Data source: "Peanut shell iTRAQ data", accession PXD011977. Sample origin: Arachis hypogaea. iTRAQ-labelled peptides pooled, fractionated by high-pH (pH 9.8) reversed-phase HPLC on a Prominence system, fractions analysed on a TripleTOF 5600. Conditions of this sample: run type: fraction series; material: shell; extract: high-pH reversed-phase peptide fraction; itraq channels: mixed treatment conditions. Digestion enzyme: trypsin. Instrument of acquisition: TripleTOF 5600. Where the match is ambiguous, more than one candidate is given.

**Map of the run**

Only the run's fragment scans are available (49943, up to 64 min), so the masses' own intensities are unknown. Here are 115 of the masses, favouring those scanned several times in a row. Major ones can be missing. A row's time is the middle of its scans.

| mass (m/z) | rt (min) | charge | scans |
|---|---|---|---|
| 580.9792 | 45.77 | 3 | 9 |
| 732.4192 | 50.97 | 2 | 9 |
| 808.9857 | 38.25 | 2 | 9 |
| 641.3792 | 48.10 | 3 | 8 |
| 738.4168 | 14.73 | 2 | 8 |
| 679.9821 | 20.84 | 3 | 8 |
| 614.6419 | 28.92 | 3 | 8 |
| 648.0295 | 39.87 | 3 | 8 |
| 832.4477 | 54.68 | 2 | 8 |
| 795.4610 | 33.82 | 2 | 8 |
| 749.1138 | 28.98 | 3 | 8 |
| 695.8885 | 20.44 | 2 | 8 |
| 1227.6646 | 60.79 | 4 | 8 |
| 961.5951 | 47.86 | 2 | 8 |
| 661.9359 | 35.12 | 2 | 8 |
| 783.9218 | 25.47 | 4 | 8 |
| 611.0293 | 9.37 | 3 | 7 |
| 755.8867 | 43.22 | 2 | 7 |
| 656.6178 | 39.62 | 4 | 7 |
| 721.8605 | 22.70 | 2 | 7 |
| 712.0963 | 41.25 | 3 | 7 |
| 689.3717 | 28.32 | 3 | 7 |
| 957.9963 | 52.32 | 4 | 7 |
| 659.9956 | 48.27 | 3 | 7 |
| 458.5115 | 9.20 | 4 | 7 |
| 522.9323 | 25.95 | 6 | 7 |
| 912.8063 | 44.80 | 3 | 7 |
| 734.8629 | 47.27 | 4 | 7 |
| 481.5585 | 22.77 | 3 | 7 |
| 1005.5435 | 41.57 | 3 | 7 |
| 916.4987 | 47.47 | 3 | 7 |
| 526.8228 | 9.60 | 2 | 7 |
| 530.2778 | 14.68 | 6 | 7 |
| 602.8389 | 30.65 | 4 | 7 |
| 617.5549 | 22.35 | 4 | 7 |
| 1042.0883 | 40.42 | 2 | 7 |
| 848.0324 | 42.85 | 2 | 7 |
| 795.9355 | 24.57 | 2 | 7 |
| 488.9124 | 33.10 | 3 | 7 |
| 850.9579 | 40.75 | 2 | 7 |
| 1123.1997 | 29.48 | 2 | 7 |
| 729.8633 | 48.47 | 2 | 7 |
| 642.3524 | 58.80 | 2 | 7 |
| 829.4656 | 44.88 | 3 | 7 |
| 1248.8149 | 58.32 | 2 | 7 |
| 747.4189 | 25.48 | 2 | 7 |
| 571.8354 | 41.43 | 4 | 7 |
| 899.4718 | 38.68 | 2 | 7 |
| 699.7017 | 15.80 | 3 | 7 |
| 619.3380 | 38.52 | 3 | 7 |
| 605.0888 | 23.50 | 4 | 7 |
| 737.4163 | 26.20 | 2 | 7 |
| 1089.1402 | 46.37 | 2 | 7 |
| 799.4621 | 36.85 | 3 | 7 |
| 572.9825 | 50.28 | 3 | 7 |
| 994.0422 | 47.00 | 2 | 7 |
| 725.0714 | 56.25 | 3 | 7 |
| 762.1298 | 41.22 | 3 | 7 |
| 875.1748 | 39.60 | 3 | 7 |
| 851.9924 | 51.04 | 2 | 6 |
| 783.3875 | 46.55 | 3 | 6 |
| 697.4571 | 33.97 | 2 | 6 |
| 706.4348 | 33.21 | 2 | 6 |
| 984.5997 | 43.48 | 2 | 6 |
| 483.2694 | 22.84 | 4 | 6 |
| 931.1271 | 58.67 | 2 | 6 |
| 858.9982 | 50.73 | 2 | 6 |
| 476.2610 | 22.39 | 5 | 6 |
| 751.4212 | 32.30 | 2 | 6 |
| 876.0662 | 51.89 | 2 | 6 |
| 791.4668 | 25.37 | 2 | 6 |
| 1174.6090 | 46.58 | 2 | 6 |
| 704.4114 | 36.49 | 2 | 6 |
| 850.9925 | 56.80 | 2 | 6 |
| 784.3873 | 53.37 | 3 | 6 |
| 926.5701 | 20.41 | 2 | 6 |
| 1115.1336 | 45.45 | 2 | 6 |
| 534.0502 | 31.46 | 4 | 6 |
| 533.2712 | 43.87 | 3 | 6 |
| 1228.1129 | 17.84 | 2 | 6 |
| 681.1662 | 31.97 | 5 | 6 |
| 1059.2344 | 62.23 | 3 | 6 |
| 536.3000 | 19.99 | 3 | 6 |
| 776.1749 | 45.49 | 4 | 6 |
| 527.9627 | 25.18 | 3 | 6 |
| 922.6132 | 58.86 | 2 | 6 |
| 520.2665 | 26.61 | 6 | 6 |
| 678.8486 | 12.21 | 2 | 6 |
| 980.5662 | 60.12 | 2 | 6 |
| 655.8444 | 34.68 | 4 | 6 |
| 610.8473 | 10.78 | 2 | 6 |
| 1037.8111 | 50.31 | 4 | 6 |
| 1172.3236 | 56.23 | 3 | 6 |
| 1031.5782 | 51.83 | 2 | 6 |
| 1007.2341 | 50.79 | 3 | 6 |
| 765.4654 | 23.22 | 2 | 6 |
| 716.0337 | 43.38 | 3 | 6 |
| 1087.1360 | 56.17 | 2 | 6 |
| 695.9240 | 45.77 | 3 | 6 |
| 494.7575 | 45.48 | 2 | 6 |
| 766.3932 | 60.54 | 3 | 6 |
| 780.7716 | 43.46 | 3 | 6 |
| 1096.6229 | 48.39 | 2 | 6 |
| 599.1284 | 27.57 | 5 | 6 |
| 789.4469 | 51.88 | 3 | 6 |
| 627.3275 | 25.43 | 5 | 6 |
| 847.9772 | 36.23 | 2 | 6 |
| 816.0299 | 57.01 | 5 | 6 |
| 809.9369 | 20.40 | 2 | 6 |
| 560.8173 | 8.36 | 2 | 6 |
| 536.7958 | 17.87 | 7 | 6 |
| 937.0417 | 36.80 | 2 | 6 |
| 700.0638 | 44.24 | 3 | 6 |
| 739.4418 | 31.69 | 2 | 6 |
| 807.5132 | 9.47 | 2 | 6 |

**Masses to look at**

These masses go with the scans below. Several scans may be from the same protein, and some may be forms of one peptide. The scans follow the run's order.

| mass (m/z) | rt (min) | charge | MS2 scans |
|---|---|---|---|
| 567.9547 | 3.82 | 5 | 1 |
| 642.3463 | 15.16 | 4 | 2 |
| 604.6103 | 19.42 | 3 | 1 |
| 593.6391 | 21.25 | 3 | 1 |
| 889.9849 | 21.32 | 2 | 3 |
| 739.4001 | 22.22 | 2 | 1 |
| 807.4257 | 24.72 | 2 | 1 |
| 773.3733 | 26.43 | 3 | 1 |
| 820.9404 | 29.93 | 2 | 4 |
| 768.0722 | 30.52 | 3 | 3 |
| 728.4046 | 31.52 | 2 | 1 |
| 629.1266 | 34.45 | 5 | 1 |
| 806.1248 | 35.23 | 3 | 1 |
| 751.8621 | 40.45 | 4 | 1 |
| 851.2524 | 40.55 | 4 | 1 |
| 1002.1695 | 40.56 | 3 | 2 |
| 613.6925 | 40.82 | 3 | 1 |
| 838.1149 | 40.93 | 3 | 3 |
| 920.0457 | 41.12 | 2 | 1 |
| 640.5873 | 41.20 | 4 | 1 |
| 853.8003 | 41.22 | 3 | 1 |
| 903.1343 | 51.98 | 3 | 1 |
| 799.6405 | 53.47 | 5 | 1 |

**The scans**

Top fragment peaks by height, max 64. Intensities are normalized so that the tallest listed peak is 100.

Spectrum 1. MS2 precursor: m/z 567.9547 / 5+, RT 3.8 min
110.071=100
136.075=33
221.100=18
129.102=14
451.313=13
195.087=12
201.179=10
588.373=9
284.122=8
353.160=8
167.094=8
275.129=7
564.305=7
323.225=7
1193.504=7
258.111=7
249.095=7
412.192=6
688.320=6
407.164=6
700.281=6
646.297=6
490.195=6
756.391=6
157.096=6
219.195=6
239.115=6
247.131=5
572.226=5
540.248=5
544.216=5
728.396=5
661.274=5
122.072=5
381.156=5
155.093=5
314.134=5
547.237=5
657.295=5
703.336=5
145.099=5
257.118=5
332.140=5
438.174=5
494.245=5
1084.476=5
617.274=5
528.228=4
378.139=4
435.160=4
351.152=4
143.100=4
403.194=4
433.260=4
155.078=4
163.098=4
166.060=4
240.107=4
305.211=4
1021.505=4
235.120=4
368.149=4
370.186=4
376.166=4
Best hit: unassigned

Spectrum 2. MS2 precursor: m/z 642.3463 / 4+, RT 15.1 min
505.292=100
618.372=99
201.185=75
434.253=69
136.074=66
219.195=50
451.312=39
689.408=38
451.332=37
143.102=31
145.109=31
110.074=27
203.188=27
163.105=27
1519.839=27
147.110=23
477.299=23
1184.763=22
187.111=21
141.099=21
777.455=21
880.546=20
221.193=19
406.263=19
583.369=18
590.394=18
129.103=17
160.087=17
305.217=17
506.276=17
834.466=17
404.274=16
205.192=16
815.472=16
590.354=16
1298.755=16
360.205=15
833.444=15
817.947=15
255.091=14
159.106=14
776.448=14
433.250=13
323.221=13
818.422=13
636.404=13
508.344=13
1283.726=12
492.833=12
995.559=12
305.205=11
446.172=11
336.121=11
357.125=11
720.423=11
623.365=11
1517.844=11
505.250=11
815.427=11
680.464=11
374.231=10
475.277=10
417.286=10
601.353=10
Best hit: (+304.21)-EAIASGVDGYDAETK(+304.21)K(+304.21), confident
Source protein: Protein TIC110 (Ahy_B07g087254, A0A444YBN6)
Peak assignments: 505.29 -> b2 | 618.37 -> b3 | 434.25 -> b1 | 136.07 -> imm(Y) | 451.31 -> y1 | 689.41 -> b4 | 1519.84 -> y8 | 477.30 -> a2 | 1184.76 -> y5 | 406.26 -> a1 | 815.47 -> b6-H2O | 817.95 -> y9²⁺ | 776.45 -> b5 | 492.83 -> y3²⁺

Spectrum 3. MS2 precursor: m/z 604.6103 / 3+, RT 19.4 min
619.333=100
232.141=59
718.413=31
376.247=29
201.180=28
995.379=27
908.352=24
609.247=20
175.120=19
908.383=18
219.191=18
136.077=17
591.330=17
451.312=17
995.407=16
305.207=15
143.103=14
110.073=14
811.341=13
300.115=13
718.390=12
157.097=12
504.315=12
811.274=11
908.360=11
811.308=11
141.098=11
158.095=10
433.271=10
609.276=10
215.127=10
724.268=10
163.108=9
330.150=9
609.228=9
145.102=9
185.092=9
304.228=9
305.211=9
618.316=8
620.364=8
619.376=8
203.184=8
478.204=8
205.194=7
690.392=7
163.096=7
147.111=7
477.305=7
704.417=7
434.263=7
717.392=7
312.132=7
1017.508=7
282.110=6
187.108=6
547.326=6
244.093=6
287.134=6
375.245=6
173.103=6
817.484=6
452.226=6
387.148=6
Best hit: (+304.21)-AGADVVSPSDMMDGR, confident
Source protein: Delta-aminolevulinic acid dehydratase (Ahy_A07g033747, A0A445CA05)
Peak assignments: 619.33 -> b4 | 232.14 -> y2 | 718.41 -> b5 | 376.25 -> b1 | 995.38 -> y9 | 609.25 -> y5 | 175.12 -> y1 | 157.10 -> int(SP-CO) | 504.32 -> b3 | 908.36 -> y8 | 811.31 -> y7 | 158.10 -> y1-NH3 | 433.27 -> b2 | 724.27 -> y6 | 185.09 -> int(SP) | 305.21 -> intact tag | 478.20 -> y4 | 187.11 -> int(VS) | 244.09 -> int(GAD) | 817.48 -> b6 | 387.15 -> int(SPSD)

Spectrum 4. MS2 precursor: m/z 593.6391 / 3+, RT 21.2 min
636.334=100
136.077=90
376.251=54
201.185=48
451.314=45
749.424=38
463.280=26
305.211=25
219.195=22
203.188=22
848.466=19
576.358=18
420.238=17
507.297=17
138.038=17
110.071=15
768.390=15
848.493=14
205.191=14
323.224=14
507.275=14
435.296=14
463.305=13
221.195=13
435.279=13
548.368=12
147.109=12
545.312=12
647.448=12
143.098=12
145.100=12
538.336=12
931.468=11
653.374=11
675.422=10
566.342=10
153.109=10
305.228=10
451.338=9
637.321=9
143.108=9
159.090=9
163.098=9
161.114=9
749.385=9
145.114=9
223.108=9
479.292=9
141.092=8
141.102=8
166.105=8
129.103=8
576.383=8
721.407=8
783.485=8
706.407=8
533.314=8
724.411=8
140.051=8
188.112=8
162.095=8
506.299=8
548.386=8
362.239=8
Best hit: (+304.21)-AMEIVYSDDK(+304.21), confident
Source protein: Carbamoyl phosphate synthase arginine-specific large chain, chloroplastic (Ahy_A08g039279, A0A445BW99)
Peak assignments: 636.33 -> b3 | 136.08 -> imm(Y) | 376.25 -> b1 | 451.31 -> y1 | 749.42 -> b4 | 305.21 -> intact tag | 507.30 -> b2 | 768.39 -> y4 | 848.49 -> b5 | 931.47 -> y5 | 566.34 -> y2 | 479.29 -> a2

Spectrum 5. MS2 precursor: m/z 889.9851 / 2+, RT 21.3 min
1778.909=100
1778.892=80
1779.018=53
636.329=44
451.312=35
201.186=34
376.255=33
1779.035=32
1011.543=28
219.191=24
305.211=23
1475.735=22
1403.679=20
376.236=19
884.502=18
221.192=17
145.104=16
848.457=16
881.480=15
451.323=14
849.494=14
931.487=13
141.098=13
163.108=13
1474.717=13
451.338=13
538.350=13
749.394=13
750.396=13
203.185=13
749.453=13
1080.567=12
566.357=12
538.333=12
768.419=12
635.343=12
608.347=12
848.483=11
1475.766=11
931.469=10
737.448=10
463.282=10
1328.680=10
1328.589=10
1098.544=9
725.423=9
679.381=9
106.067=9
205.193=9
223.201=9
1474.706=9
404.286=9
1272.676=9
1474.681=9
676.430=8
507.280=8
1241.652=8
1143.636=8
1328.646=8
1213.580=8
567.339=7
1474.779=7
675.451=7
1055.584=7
The same neutral mass as scan 4, in a different charge state and at about the same time. Shared peaks include scan 4's b1, b3, b5, y1 and y5.
Best hit: (+304.21)-AMEIVYSDDK(+304.21), confident
Source protein: Carbamoyl phosphate synthase arginine-specific large chain, chloroplastic (Ahy_A08g039279, A0A445BW99)
Peak assignments: 636.33 -> b3 | 376.26 -> b1 | 1011.54 -> b6 | 1403.68 -> y9 | 881.48 -> p-NH3²⁺ | 451.32 -> y1 | 750.40 -> y4-H2O | 1080.57 -> b7-H2O | 566.36 -> y2 | 768.42 -> y4 | 608.35 -> a3 | 848.48 -> b5 | 931.47 -> y5 | 1272.68 -> y8 | 507.28 -> b2 | 1143.64 -> y7 | 1328.65 -> b9

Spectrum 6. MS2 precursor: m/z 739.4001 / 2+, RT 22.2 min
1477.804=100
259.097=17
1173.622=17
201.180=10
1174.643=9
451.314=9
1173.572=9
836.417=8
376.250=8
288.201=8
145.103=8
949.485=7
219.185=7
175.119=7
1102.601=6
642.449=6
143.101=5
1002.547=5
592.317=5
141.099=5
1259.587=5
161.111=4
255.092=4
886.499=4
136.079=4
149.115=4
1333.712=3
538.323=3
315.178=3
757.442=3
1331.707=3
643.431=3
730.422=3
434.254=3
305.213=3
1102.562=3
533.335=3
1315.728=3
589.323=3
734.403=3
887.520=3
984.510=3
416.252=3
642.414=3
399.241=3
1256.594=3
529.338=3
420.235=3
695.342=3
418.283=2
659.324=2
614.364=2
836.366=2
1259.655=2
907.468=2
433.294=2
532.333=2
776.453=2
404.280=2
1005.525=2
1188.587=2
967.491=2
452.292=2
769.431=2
Best hit: (+304.21)-ATDEDLIAGIR, probable
Source protein: BSD domain-containing protein (Ahy_A01g003342, A0A445ESZ7)
Peak assignments: 1477.80 -> p | 376.25 -> b1 | 288.20 -> y2 | 949.49 -> b6 | 175.12 -> y1 | 592.32 -> b3 | 886.50 -> y8 | 757.44 -> y7 | 305.21 -> intact tag | 1102.56 -> y10 | 984.51 -> y9-NH3 | 416.25 -> y4 | 642.41 -> y6 | 399.24 -> y4-NH3 | 529.34 -> y5

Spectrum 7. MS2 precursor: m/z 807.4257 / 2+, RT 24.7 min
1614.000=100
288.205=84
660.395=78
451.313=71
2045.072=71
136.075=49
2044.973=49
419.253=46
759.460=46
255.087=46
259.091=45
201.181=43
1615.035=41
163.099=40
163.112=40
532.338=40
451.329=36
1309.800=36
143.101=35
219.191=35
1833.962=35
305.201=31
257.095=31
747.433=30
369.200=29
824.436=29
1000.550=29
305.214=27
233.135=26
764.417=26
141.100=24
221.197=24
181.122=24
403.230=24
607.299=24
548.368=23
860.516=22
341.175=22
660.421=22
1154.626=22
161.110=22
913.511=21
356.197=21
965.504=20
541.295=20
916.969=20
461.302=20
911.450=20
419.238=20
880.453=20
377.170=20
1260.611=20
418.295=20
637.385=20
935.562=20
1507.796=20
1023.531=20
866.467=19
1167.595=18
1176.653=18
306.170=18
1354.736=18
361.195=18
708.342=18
Best hit: none found

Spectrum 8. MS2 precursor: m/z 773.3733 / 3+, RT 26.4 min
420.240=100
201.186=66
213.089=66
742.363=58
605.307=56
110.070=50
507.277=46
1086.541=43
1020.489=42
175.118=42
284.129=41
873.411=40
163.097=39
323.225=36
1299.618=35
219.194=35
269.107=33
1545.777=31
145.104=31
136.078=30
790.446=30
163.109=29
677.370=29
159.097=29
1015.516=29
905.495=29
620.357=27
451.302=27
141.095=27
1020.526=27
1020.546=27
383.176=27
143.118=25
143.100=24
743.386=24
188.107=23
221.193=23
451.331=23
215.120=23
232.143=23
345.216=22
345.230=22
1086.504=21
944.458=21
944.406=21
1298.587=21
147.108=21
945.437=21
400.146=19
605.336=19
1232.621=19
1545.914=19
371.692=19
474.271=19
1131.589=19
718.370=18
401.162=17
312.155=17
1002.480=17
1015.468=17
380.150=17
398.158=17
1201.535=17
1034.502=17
Best hit: (+304.21)-N(+0.98)SIGIDDPDAAAMHMEIGR, confident
Source protein: Protein TIC110 (Ahy_B07g087254, A0A444YBN6)
Peak assignments: 420.24 -> b1 | 742.36 -> y6 | 605.31 -> y5 | 110.07 -> imm(H) | 507.28 -> b2 | 175.12 -> y1 | 873.41 -> y7 | 790.45 -> b5 | 677.37 -> b4 | 905.50 -> b6 | 620.36 -> b3 | 1020.53 -> b7 | 232.14 -> y2 | 345.23 -> y3 | 1086.50 -> y10 | 944.46 -> y8 | 1298.59 -> y12 | 400.15 -> int(MHM) | 371.69 -> y6²⁺ | 474.27 -> y4 | 1015.47 -> y9 | 1201.54 -> y11

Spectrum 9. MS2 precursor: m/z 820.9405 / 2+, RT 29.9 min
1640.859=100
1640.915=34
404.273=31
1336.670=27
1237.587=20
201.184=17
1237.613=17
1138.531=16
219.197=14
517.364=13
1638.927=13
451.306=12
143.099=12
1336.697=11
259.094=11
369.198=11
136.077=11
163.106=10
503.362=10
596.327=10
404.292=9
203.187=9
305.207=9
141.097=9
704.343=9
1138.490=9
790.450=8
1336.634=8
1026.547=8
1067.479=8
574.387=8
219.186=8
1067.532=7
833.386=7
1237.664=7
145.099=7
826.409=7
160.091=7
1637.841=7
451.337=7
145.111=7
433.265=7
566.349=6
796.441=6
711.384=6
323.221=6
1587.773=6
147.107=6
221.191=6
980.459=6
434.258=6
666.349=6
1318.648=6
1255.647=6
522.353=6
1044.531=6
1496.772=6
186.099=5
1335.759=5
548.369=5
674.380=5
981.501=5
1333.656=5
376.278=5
Best hit: (+304.21)-VVASFEGNFPNR, confident
Source protein: dynamin GTPase (Ahy_B01g056286, A0A445AYL0)
Peak assignments: 1640.86 -> p | 404.27 -> b1 | 1237.59 -> y11 | 1138.53 -> y10 | 704.34 -> y6 | 1067.48 -> y9 | 574.39 -> b3 | 833.39 -> y7 | 1237.66 -> b9-H2O | 980.46 -> y8 | 1255.65 -> b9 | 376.28 -> a1

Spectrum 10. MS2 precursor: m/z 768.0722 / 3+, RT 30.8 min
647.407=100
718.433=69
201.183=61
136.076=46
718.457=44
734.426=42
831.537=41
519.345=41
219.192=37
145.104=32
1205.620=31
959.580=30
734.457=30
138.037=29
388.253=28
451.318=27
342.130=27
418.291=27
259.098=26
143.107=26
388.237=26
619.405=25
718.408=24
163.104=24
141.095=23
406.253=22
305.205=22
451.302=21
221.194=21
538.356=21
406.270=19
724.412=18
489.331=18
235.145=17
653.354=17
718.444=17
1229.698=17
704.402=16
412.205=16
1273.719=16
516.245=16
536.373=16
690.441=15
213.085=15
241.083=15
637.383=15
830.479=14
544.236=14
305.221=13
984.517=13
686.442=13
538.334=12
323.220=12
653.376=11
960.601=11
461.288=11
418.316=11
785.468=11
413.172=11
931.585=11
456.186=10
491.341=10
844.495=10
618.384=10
Best hit: (+304.21)-LAQSVTDGELEMADSK(+304.21), probable
Source protein: Protein TIC110 (Ahy_B07g087254, A0A444YBN6)
Peak assignments: 1205.62 -> b9 | 451.32 -> y1 | 418.29 -> b1 | 538.36 -> y2 | 724.41 -> y4 | 489.33 -> b2 | 984.52 -> y6 | 653.38 -> y3 | 785.47 -> b5-H2O

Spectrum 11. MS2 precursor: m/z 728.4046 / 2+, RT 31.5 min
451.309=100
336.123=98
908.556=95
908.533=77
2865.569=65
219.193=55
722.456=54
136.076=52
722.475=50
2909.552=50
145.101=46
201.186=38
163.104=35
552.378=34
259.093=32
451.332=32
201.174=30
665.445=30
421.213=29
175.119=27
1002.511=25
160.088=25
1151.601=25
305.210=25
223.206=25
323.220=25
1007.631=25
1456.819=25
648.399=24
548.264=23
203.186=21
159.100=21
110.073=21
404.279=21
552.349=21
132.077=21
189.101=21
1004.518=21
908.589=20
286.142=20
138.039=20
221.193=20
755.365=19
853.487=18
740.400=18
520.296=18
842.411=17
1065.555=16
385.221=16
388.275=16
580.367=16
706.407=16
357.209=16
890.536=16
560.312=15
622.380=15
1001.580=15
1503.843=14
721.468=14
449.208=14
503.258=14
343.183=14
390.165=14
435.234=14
Best hit: YGDLVWGLTK(+304.21), confident
Source protein: 2-alkenal reductase (NADP(+)-dependent) (Ahy_B09g095472, A0A444XES3)
Peak assignments: 336.12 -> b3 | 908.56 -> y5 | 136.08 -> imm(Y) | 722.48 -> y4 | 552.38 -> y2 | 665.45 -> y3 | 421.21 -> a4 | 1007.63 -> y6 | 548.26 -> b5 | 552.35 -> y7-NH3²⁺ | 286.14 -> int(GDL) | 890.54 -> y5-H2O | 449.21 -> b4

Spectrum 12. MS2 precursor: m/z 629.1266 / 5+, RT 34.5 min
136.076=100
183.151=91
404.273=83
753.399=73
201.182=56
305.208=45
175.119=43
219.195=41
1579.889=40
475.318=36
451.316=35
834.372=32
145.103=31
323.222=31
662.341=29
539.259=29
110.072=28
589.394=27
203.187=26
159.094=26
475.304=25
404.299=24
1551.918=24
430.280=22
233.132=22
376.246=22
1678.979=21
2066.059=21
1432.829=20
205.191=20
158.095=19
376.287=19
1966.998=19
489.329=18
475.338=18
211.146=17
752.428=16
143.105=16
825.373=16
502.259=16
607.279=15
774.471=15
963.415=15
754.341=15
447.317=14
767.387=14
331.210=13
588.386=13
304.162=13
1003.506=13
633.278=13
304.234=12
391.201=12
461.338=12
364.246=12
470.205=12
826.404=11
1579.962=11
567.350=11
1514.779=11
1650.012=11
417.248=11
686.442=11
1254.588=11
Best hit: not identified

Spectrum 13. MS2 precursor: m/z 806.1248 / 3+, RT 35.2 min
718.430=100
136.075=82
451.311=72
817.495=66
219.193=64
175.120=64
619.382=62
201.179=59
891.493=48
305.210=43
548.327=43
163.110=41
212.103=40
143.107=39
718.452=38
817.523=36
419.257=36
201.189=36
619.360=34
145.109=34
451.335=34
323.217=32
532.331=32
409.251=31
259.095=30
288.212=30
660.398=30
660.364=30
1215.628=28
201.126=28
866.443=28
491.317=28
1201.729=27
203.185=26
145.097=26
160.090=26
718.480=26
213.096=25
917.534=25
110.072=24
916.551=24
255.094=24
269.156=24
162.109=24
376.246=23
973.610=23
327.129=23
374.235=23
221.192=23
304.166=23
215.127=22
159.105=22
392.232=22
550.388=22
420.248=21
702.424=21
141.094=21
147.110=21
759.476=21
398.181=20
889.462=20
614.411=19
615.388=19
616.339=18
Best hit: (+304.21)-SVGAVVVGIDPNINYYK(+304.21), confident
Source protein: Phosphoglycolate phosphatase (Ahy_A04g021029, A0A445DJ24)
Peak assignments: 718.43 -> b5 | 136.08 -> imm(Y) | 451.31 -> y1 | 817.50 -> b6 | 619.38 -> b4 | 891.49 -> y4 | 548.33 -> b3 | 491.32 -> b2 | 1201.73 -> b10 | 973.61 -> b8

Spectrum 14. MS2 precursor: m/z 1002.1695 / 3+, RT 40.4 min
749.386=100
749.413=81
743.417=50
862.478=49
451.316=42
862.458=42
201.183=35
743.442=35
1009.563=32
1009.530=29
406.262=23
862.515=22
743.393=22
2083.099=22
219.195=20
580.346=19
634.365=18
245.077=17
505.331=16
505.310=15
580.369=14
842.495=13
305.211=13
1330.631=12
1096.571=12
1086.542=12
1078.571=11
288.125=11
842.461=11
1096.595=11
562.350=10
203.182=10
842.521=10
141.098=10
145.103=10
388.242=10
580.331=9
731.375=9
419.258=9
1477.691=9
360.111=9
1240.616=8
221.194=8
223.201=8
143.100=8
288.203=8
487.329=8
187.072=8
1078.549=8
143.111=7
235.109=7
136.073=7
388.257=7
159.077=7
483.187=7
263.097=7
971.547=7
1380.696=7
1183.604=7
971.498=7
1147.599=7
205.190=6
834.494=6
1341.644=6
Best hit: (+304.21)-TVEDIFSSGTGEFDEDEVYEK(+304.21), confident
Source protein: Protein TIC110 (Ahy_B07g087254, A0A444YBN6)
Peak assignments: 749.39 -> b4 | 743.42 -> y3 | 862.48 -> b5 | 451.32 -> y1 | 1009.56 -> b6 | 406.26 -> b1 | 634.37 -> b3 | 245.08 -> int(ED) | 505.33 -> b2 | 580.37 -> y2 | 842.50 -> y4 | 305.21 -> intact tag | 1330.63 -> y8 | 1096.57 -> b7 | 1086.54 -> y6 | 1078.57 -> b7-H2O | 562.35 -> y2-H2O | 731.38 -> b4-H2O | 1477.69 -> y9 | 1240.62 -> b9 | 187.07 -> int(GE) | 136.07 -> imm(Y) | 159.08 -> int(GT) | 971.55 -> y5 | 1380.70 -> b11-H2O | 1183.60 -> b8

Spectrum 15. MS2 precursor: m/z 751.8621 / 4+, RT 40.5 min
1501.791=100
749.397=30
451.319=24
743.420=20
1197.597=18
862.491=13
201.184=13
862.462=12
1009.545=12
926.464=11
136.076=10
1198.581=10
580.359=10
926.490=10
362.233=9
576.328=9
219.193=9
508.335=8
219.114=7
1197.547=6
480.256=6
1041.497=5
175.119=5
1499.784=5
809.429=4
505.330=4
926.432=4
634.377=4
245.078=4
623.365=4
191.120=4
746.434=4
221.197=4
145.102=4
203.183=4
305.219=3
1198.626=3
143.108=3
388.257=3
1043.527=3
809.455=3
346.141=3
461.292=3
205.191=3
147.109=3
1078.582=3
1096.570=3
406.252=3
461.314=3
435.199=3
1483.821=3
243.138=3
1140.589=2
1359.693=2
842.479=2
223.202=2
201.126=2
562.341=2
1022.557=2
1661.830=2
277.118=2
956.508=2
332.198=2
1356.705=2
Same neutral mass as scan 14, at another charge and at about the same time. Recurring here: that scan's b4, b5, b6, b7, y1, y2, y3 and y4.
Best hit: (+304.21)-TVEDIFSSGTGEFDEDEVYEK(+304.21), confident
Source protein: Protein TIC110 (Ahy_B07g087254, A0A444YBN6)
Peak assignments: 749.40 -> b4 | 451.32 -> y1 | 743.42 -> y3 | 1197.60 -> y7-H2O | 862.49 -> b5 | 1009.55 -> b6 | 136.08 -> imm(Y) | 1198.58 -> y7-NH3 | 580.36 -> y2 | 505.33 -> b2 | 634.38 -> b3 | 1078.58 -> b7-H2O | 1096.57 -> b7 | 406.25 -> b1 | 842.48 -> y4 | 562.34 -> y2-H2O

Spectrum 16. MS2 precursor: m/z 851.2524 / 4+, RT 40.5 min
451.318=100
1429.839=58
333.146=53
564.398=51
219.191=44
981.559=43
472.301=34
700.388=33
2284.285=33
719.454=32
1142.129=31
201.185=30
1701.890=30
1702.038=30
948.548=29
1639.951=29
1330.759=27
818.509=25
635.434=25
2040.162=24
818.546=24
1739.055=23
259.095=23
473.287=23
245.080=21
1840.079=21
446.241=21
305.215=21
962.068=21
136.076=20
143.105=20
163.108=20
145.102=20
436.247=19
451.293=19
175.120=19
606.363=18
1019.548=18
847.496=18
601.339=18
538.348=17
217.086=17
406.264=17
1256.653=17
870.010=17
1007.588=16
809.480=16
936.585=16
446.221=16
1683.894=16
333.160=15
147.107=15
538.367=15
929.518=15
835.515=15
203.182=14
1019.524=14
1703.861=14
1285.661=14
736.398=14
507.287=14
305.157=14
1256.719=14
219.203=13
Best hit: (+304.21)-MALDYK(+304.21)VPIVTTVNGAIATAEAIK(+304.21), confident
Source protein: Carbamoyl phosphate synthase arginine-specific large chain, chloroplastic (Ahy_A08g039279, A0A445BW99)
Peak assignments: 451.32 -> y1 | 1429.84 -> b7 | 564.40 -> y2 | 1639.95 -> b9 | 1330.76 -> b6 | 635.43 -> y3 | 2040.16 -> b13 | 1739.06 -> b10 | 1840.08 -> b11 | 962.07 -> b12-H2O²⁺ | 136.08 -> imm(Y) | 436.25 -> b1 | 870.01 -> b10²⁺ | 1007.59 -> y7 | 936.59 -> y6 | 835.52 -> y5 | 507.29 -> b2

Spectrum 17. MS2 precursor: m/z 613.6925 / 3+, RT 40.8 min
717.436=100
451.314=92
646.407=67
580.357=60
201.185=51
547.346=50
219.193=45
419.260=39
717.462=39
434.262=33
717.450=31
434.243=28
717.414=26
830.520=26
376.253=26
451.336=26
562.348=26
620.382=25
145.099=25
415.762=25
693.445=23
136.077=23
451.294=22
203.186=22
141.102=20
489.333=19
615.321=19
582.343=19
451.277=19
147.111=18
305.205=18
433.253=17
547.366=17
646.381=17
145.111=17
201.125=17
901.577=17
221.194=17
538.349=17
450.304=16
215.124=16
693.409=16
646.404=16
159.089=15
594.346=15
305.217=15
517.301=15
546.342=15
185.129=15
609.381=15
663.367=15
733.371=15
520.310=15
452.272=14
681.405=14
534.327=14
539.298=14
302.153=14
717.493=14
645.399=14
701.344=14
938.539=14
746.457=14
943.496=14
Best hit: (+304.21)-EIVAIASSALEK(+304.21), confident
Source protein: dynamin GTPase (Ahy_B01g056286, A0A445AYL0)
Peak assignments: 451.31 -> y1 | 646.41 -> b3 | 580.36 -> y2 | 547.35 -> b2 | 434.26 -> b1 | 717.45 -> b4 | 830.52 -> b5 | 562.35 -> y2-H2O | 693.45 -> y3 | 901.58 -> b6 | 938.54 -> y6 | 746.46 -> y4-H2O

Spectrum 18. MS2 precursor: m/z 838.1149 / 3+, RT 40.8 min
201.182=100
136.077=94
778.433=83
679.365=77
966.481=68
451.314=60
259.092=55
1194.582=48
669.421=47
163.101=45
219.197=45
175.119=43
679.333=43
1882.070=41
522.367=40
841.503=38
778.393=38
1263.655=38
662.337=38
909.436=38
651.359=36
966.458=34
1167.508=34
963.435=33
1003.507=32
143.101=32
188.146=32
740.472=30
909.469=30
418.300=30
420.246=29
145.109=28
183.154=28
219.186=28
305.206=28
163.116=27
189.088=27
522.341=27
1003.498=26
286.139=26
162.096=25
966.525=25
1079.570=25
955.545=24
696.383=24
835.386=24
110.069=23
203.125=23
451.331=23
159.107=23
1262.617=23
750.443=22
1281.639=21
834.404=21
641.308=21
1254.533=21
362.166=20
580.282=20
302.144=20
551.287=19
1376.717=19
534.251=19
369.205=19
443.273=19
Best hit: (+304.21)-STGEVMGIDSLYNTAFAK(+304.21), confident
Source protein: Carbamoyl phosphate synthase arginine-specific large chain, chloroplastic (Ahy_A08g039279, A0A445BW99)
Peak assignments: 136.08 -> imm(Y) | 778.43 -> b5 | 679.37 -> b4 | 966.48 -> b7 | 451.31 -> y1 | 1194.58 -> b9 | 669.42 -> y3 | 841.50 -> y5 | 651.36 -> y9-NH3²⁺ | 740.47 -> y4 | 909.47 -> b6 | 286.14 -> int(GEV) | 1079.57 -> b8 | 955.55 -> y6 | 1281.64 -> b10 | 551.29 -> y7-NH3²⁺ | 1376.72 -> b11-H2O

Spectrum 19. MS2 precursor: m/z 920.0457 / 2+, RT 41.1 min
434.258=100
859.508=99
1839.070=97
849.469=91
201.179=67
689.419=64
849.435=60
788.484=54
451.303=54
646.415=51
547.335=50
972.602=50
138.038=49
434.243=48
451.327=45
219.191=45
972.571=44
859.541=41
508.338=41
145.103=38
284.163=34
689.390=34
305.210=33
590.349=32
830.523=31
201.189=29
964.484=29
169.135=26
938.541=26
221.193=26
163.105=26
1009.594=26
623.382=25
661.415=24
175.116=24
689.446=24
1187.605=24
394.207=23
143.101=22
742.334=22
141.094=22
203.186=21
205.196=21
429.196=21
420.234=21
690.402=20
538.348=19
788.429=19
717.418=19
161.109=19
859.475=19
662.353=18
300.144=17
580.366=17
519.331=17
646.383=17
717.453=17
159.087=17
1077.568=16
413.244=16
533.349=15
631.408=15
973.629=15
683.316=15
Same neutral mass as scan 17, in a different charge state and at about the same time. The peaks in common include that scan's b1, b2, b3, b4, b5, y2 and y6.
Best hit: (+304.21)-EIVAIASSALEK(+304.21), confident
Source protein: dynamin GTPase (Ahy_B01g056286, A0A445AYL0)
Peak assignments: 434.26 -> b1 | 646.42 -> b3 | 547.34 -> b2 | 451.33 -> y1 | 830.52 -> b5 | 938.54 -> y6 | 1009.59 -> y7 | 580.37 -> y2 | 717.45 -> b4

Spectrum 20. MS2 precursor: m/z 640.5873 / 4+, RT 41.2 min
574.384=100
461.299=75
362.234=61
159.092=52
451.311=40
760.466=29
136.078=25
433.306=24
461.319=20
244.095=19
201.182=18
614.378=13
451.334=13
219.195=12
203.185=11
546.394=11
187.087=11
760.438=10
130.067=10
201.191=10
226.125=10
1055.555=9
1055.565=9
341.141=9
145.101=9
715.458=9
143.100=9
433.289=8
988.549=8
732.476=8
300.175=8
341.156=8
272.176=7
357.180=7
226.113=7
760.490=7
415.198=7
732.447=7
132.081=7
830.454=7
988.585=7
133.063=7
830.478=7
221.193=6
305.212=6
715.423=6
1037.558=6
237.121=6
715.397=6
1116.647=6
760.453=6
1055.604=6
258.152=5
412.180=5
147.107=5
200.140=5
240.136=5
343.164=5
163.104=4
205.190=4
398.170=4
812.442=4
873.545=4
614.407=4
Best hit: (+304.21)-GVIWLDQVSAMPQDTYK(+304.21), confident
Source protein: non-reducing end alpha-L-arabinofuranosidase (Ahy_A06g028806, A0A445CRN7)
Peak assignments: 574.38 -> b3 | 461.30 -> b2 | 362.23 -> b1 | 159.09 -> imm(W) | 451.31 -> y1 | 760.47 -> b4 | 136.08 -> imm(Y) | 433.31 -> a2 | 614.38 -> y2 | 546.39 -> a3 | 1055.57 -> y6 | 341.14 -> int(PQD) | 415.20 -> int(WLD) | 830.45 -> y4 | 988.59 -> b6 | 305.21 -> intact tag | 715.42 -> y3 | 1037.56 -> y6-H2O | 1116.65 -> b7 | 812.44 -> y4-H2O | 873.55 -> b5

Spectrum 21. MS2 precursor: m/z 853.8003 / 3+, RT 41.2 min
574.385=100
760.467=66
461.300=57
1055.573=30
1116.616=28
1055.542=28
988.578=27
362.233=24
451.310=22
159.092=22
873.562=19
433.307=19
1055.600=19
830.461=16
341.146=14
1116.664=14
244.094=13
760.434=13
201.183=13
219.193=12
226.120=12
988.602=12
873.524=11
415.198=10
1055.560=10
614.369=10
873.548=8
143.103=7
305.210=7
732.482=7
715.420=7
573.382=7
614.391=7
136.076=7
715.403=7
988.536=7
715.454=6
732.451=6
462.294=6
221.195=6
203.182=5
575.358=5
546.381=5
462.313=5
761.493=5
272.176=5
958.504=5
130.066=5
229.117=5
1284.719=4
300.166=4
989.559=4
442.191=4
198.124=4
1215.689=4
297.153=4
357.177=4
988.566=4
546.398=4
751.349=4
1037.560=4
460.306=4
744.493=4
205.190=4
Same neutral mass as scan 20, in a different charge state and at about the same time. Recurring here: that scan's b4, b5, b6, y1, y2, y3, y4 and y6.
Best hit: (+304.21)-GVIWLDQVSAMPQDTYK(+304.21), confident
Source protein: non-reducing end alpha-L-arabinofuranosidase (Ahy_A06g028806, A0A445CRN7)
Peak assignments: 574.39 -> b3 | 760.47 -> b4 | 461.30 -> b2 | 1055.57 -> y6 | 1116.62 -> b7 | 988.58 -> b6 | 362.23 -> b1 | 451.31 -> y1 | 159.09 -> imm(W) | 433.31 -> a2 | 830.46 -> y4 | 341.15 -> int(PQD) | 244.09 -> int(DQ) | 226.12 -> int(PQ) | 415.20 -> int(WLD) | 873.55 -> b5 | 305.21 -> intact tag | 715.42 -> y3 | 614.39 -> y2 | 136.08 -> imm(Y) | 958.50 -> y5 | 229.12 -> int(LD) | 1284.72 -> b9-H2O | 442.19 -> int(PQDT) | 198.12 -> int(PQ-CO) | 1215.69 -> b8 | 357.18 -> int(LDQ) | 546.40 -> a3 | 1037.56 -> y6-H2O

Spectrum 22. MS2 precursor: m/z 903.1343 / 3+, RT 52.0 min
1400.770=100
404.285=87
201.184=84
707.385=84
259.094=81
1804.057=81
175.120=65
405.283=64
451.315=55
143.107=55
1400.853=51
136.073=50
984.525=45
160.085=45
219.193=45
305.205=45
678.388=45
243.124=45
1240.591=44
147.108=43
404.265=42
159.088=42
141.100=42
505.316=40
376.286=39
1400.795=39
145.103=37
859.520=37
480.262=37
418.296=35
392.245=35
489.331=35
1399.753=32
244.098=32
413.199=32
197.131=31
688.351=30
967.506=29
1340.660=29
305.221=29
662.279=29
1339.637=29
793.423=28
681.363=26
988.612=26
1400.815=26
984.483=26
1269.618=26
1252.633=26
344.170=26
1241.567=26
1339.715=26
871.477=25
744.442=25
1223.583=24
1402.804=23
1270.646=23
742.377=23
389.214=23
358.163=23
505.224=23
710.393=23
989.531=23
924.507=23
Best hit: (+304.21)-SLSDYNLN(+0.98)GVVGFNEDVVSFAR, probable
Source protein: BSD domain-containing protein (Ahy_A01g003342, A0A445ESZ7)
Peak assignments: 707.39 -> b4 | 175.12 -> y1 | 136.07 -> imm(Y) | 678.39 -> y6 | 1240.59 -> y11 | 480.26 -> y4 | 392.25 -> b1 | 793.42 -> y7 | 984.48 -> b6 | 1269.62 -> b9 | 1223.58 -> y11-NH3

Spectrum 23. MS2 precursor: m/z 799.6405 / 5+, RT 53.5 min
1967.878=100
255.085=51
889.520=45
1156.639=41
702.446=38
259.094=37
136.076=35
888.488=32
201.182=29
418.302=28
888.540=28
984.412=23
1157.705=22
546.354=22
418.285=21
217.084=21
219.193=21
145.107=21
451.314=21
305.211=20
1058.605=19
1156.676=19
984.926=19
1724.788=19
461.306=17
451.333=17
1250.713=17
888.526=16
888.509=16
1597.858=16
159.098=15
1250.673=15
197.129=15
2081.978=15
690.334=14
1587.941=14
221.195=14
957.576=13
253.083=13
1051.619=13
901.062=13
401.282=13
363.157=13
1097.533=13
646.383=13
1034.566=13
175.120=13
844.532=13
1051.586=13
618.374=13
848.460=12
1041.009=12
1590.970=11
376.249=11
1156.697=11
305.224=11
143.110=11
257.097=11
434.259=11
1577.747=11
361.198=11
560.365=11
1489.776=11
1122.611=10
Best hit: (+304.21)-EALTEMREDESEGADILLVK(+304.21)PGLPYLDIIR, probable
Source protein: Delta-aminolevulinic acid dehydratase (Ahy_A07g033747, A0A445CA05)
Peak assignments: 1967.88 -> b15 | 889.52 -> y7 | 136.08 -> imm(Y) | 305.21 -> intact tag | 1156.68 -> y10 | 1724.79 -> b12 | 690.33 -> b9²⁺ | 901.06 -> y13²⁺ | 401.28 -> y3 | 1097.53 -> b17²⁺ | 175.12 -> y1 | 844.53 -> y12²⁺ | 618.37 -> b3 | 848.46 -> b5 | 434.26 -> b1 | 1577.75 -> b11-H2O | 1122.61 -> b25³⁺

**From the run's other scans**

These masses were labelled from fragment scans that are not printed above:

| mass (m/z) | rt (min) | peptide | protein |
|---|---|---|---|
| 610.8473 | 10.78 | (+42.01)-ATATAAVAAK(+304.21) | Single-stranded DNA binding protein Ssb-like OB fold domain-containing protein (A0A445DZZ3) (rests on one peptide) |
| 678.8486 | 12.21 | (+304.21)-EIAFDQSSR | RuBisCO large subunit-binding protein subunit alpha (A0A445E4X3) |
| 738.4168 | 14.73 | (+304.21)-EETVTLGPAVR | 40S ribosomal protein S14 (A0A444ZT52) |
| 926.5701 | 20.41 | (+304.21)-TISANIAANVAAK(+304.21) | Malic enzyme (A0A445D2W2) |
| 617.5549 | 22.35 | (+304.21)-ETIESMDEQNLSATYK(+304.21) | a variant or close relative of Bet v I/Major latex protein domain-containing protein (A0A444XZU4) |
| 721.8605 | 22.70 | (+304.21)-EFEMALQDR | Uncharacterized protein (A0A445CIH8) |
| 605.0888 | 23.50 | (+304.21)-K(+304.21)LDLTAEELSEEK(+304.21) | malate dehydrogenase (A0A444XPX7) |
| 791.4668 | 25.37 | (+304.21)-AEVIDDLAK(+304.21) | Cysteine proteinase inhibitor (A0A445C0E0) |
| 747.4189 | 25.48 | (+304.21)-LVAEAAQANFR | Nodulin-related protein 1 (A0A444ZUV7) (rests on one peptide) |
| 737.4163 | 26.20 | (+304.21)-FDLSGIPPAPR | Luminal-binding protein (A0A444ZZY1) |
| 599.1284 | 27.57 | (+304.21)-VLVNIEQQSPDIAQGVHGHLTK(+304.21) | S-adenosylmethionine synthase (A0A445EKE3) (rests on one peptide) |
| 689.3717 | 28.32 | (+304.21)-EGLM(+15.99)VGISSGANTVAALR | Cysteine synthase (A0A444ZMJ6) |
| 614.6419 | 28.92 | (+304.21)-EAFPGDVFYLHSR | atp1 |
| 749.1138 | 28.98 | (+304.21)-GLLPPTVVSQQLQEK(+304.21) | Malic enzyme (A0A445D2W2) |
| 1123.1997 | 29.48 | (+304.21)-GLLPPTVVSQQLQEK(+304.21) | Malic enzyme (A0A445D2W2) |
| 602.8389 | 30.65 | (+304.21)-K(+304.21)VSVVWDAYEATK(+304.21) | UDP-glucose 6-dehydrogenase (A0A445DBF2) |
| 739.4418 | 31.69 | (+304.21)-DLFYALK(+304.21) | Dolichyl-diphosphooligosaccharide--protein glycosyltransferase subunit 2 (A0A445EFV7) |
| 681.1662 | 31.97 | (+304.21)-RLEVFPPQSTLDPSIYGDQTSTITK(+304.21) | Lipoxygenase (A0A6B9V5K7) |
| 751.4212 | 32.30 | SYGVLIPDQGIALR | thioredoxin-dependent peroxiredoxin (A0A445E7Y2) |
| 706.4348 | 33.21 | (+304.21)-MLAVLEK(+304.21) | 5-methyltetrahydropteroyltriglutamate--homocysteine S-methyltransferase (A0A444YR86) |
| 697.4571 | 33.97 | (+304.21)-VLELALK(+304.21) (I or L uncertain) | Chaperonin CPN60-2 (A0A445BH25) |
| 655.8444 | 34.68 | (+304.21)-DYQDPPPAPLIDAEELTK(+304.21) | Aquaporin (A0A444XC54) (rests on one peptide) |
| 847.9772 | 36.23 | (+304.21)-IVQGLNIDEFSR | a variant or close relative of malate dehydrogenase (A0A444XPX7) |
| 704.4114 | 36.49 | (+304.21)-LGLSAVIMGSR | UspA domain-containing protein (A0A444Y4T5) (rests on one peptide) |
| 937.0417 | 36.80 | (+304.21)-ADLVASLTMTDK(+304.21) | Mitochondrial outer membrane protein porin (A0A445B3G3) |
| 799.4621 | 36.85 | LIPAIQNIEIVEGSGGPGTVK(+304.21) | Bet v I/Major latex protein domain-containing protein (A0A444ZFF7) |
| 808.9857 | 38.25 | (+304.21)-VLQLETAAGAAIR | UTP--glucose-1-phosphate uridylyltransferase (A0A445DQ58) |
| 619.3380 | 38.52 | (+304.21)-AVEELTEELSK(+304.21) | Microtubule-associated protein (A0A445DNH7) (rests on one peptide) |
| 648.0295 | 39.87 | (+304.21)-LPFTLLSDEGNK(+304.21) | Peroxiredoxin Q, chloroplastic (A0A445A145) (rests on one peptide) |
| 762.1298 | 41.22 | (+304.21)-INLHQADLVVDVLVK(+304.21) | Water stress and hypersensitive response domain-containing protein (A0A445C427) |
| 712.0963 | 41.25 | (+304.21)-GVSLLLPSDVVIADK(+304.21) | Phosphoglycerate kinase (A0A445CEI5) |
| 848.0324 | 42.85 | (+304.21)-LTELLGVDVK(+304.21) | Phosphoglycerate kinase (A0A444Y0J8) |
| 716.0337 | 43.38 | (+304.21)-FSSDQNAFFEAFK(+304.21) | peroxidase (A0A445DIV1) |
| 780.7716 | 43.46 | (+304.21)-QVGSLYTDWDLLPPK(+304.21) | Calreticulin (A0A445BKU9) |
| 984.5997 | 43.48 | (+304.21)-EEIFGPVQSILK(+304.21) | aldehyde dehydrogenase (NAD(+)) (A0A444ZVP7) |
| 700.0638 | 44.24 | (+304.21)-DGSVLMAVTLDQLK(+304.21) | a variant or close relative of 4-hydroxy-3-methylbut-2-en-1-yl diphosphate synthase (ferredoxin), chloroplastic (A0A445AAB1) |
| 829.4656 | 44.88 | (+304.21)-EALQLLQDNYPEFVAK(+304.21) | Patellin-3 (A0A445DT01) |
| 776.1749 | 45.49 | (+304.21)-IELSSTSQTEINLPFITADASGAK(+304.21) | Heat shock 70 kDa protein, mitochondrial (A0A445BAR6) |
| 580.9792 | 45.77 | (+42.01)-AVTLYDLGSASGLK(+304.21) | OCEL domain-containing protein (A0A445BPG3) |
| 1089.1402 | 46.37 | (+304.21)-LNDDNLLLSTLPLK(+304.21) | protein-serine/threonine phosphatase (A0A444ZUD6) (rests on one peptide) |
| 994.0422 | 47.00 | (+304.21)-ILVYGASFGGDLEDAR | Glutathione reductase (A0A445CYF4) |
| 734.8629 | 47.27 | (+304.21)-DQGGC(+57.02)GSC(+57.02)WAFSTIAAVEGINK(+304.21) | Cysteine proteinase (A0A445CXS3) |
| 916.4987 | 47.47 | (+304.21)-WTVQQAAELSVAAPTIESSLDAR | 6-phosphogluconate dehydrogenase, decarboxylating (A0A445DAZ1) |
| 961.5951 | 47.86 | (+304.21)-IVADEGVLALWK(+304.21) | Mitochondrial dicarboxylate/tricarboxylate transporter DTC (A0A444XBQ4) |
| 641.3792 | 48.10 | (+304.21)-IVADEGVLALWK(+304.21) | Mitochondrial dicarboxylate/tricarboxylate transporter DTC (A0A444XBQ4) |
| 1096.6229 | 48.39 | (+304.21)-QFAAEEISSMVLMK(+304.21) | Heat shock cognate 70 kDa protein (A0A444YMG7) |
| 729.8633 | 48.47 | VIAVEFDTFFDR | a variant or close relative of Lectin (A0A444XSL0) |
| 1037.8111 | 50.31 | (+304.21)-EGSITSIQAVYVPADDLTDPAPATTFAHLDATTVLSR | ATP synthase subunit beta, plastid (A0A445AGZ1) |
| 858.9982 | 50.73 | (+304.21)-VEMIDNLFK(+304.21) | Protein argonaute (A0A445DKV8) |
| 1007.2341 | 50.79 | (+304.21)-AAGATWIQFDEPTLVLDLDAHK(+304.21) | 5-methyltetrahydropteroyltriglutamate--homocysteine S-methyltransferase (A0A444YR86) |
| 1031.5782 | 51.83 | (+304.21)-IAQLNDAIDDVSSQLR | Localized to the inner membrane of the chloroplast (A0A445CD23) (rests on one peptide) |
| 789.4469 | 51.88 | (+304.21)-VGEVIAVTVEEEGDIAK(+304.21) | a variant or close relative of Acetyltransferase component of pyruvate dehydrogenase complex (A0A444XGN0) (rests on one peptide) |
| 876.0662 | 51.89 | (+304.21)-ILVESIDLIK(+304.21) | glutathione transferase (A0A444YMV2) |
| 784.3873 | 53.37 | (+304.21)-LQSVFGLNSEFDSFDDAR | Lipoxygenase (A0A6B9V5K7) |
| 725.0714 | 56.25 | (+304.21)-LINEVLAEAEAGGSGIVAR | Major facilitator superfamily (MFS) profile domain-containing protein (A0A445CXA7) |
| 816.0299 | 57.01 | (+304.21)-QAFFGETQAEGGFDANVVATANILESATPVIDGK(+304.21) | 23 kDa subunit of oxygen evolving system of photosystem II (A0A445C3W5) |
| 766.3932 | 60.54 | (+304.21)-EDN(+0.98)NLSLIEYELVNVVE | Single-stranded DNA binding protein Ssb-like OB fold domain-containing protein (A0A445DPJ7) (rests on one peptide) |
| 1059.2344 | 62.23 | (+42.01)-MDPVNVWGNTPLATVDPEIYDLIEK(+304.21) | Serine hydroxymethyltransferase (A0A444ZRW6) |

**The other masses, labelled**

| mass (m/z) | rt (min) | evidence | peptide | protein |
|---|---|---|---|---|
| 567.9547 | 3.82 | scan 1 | no label | - |
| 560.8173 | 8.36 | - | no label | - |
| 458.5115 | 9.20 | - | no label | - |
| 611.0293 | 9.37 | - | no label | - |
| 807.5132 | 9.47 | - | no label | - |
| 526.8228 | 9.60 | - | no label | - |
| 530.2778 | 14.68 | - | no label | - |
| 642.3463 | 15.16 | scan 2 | (+304.21)-EAIASGVDGYDAETK(+304.21)K(+304.21) | Protein TIC110 (A0A444YBN6) |
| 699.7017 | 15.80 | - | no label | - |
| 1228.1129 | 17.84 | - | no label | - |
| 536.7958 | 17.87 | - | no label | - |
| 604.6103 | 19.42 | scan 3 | (+304.21)-AGADVVSPSDMMDGR | Delta-aminolevulinic acid dehydratase (A0A445CA05) |
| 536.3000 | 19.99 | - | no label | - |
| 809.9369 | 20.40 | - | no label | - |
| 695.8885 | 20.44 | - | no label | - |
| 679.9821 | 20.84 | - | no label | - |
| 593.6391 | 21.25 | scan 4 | (+304.21)-AMEIVYSDDK(+304.21) | Carbamoyl phosphate synthase arginine-specific large chain, chloroplastic (A0A445BW99) |
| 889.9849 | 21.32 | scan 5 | (+304.21)-AMEIVYSDDK(+304.21) | Carbamoyl phosphate synthase arginine-specific large chain, chloroplastic (A0A445BW99) |
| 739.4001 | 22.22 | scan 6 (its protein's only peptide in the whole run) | (+304.21)-ATDEDLIAGIR | BSD domain-containing protein (A0A445ESZ7) (rests on one peptide) |
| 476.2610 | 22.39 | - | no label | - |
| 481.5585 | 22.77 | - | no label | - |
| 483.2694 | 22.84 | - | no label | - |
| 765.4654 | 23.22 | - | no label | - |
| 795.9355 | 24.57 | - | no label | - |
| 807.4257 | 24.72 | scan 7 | no label | - |
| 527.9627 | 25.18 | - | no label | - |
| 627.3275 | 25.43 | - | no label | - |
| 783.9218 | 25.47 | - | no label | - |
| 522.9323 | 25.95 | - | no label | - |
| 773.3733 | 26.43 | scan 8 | (+304.21)-N(+0.98)SIGIDDPDAAAMHMEIGR | Protein TIC110 (A0A444YBN6) |
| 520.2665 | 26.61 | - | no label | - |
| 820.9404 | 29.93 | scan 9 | (+304.21)-VVASFEGNFPNR | dynamin GTPase (A0A445AYL0) |
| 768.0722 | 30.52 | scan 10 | (+304.21)-LAQSVTDGELEMADSK(+304.21) | Protein TIC110 (A0A444YBN6) |
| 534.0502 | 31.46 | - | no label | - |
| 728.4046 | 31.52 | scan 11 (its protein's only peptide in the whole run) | YGDLVWGLTK(+304.21) | 2-alkenal reductase (NADP(+)-dependent) (A0A444XES3) (rests on one peptide) |
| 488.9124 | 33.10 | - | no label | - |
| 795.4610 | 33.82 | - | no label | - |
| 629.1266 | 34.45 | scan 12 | no label | - |
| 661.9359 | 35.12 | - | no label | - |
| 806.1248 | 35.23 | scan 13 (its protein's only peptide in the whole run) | (+304.21)-SVGAVVVGIDPNINYYK(+304.21) | Phosphoglycolate phosphatase (A0A445DJ24) (rests on one peptide) |
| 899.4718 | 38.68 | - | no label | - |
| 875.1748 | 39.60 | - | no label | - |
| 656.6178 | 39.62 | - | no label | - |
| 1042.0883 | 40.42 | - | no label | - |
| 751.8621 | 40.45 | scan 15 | (+304.21)-TVEDIFSSGTGEFDEDEVYEK(+304.21) | Protein TIC110 (A0A444YBN6) |
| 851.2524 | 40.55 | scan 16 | (+304.21)-MALDYK(+304.21)VPIVTTVNGAIATAEAIK(+304.21) | Carbamoyl phosphate synthase arginine-specific large chain, chloroplastic (A0A445BW99) |
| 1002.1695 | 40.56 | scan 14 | (+304.21)-TVEDIFSSGTGEFDEDEVYEK(+304.21) | Protein TIC110 (A0A444YBN6) |
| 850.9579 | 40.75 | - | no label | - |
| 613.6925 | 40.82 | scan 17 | (+304.21)-EIVAIASSALEK(+304.21) | dynamin GTPase (A0A445AYL0) |
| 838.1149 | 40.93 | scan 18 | (+304.21)-STGEVMGIDSLYNTAFAK(+304.21) | Carbamoyl phosphate synthase arginine-specific large chain, chloroplastic (A0A445BW99) |
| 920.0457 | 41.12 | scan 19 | (+304.21)-EIVAIASSALEK(+304.21) | dynamin GTPase (A0A445AYL0) |
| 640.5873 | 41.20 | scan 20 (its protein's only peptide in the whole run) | (+304.21)-GVIWLDQVSAMPQDTYK(+304.21) | non-reducing end alpha-L-arabinofuranosidase (A0A445CRN7) (rests on one peptide) |
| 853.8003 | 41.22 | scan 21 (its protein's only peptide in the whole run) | (+304.21)-GVIWLDQVSAMPQDTYK(+304.21) | non-reducing end alpha-L-arabinofuranosidase (A0A445CRN7) (rests on one peptide) |
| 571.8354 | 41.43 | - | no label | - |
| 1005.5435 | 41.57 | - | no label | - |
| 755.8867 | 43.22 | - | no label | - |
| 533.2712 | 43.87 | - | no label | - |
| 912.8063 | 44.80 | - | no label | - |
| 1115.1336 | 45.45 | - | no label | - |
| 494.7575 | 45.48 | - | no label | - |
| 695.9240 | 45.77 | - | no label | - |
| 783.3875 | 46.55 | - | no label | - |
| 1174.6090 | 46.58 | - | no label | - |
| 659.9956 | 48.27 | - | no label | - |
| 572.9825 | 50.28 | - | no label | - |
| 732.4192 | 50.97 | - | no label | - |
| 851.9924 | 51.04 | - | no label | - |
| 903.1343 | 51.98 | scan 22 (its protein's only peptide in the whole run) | (+304.21)-SLSDYNLN(+0.98)GVVGFNEDVVSFAR | BSD domain-containing protein (A0A445ESZ7) (rests on one peptide) |
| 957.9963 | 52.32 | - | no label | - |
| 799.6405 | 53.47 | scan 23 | (+304.21)-EALTEMREDESEGADILLVK(+304.21)PGLPYLDIIR | Delta-aminolevulinic acid dehydratase (A0A445CA05) |
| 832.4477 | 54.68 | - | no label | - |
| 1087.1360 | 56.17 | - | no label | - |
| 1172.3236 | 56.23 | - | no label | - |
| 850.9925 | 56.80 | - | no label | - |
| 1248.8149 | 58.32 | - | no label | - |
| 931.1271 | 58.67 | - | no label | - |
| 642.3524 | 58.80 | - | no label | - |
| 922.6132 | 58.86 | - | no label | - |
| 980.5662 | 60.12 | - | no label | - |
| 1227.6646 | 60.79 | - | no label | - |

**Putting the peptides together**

- Scans 2, 8, 10, 14 and 15: 4 peptides of Protein TIC110 (Ahy_B07g087254, A0A444YBN6). These scans cover residues 209-227, 531-546, 625-640 and 924-944 of its 1067 residues.
- Scans 3 and 23: 2 peptides of Delta-aminolevulinic acid dehydratase (Ahy_A07g033747, A0A445CA05). These scans cover residues 271-285 and 343-372 of its 441 residues.
- Scans 4, 5, 16 and 18: 3 peptides of Carbamoyl phosphate synthase arginine-specific large chain, chloroplastic (Ahy_A08g039279, A0A445BW99). These scans cover residues 825-834, 1016-1033 and 1136-1159 of its 1179 residues.
- Scans 6 and 22: 2 peptides of BSD domain-containing protein (Ahy_A01g003342, A0A445ESZ7). These scans cover residues 108-118 and 161-182 of its 517 residues.
- Scans 9, 17 and 19: 2 peptides of dynamin GTPase (Ahy_B01g056286, A0A445AYL0). These scans cover residues 365-376 and 461-472 of its 914 residues.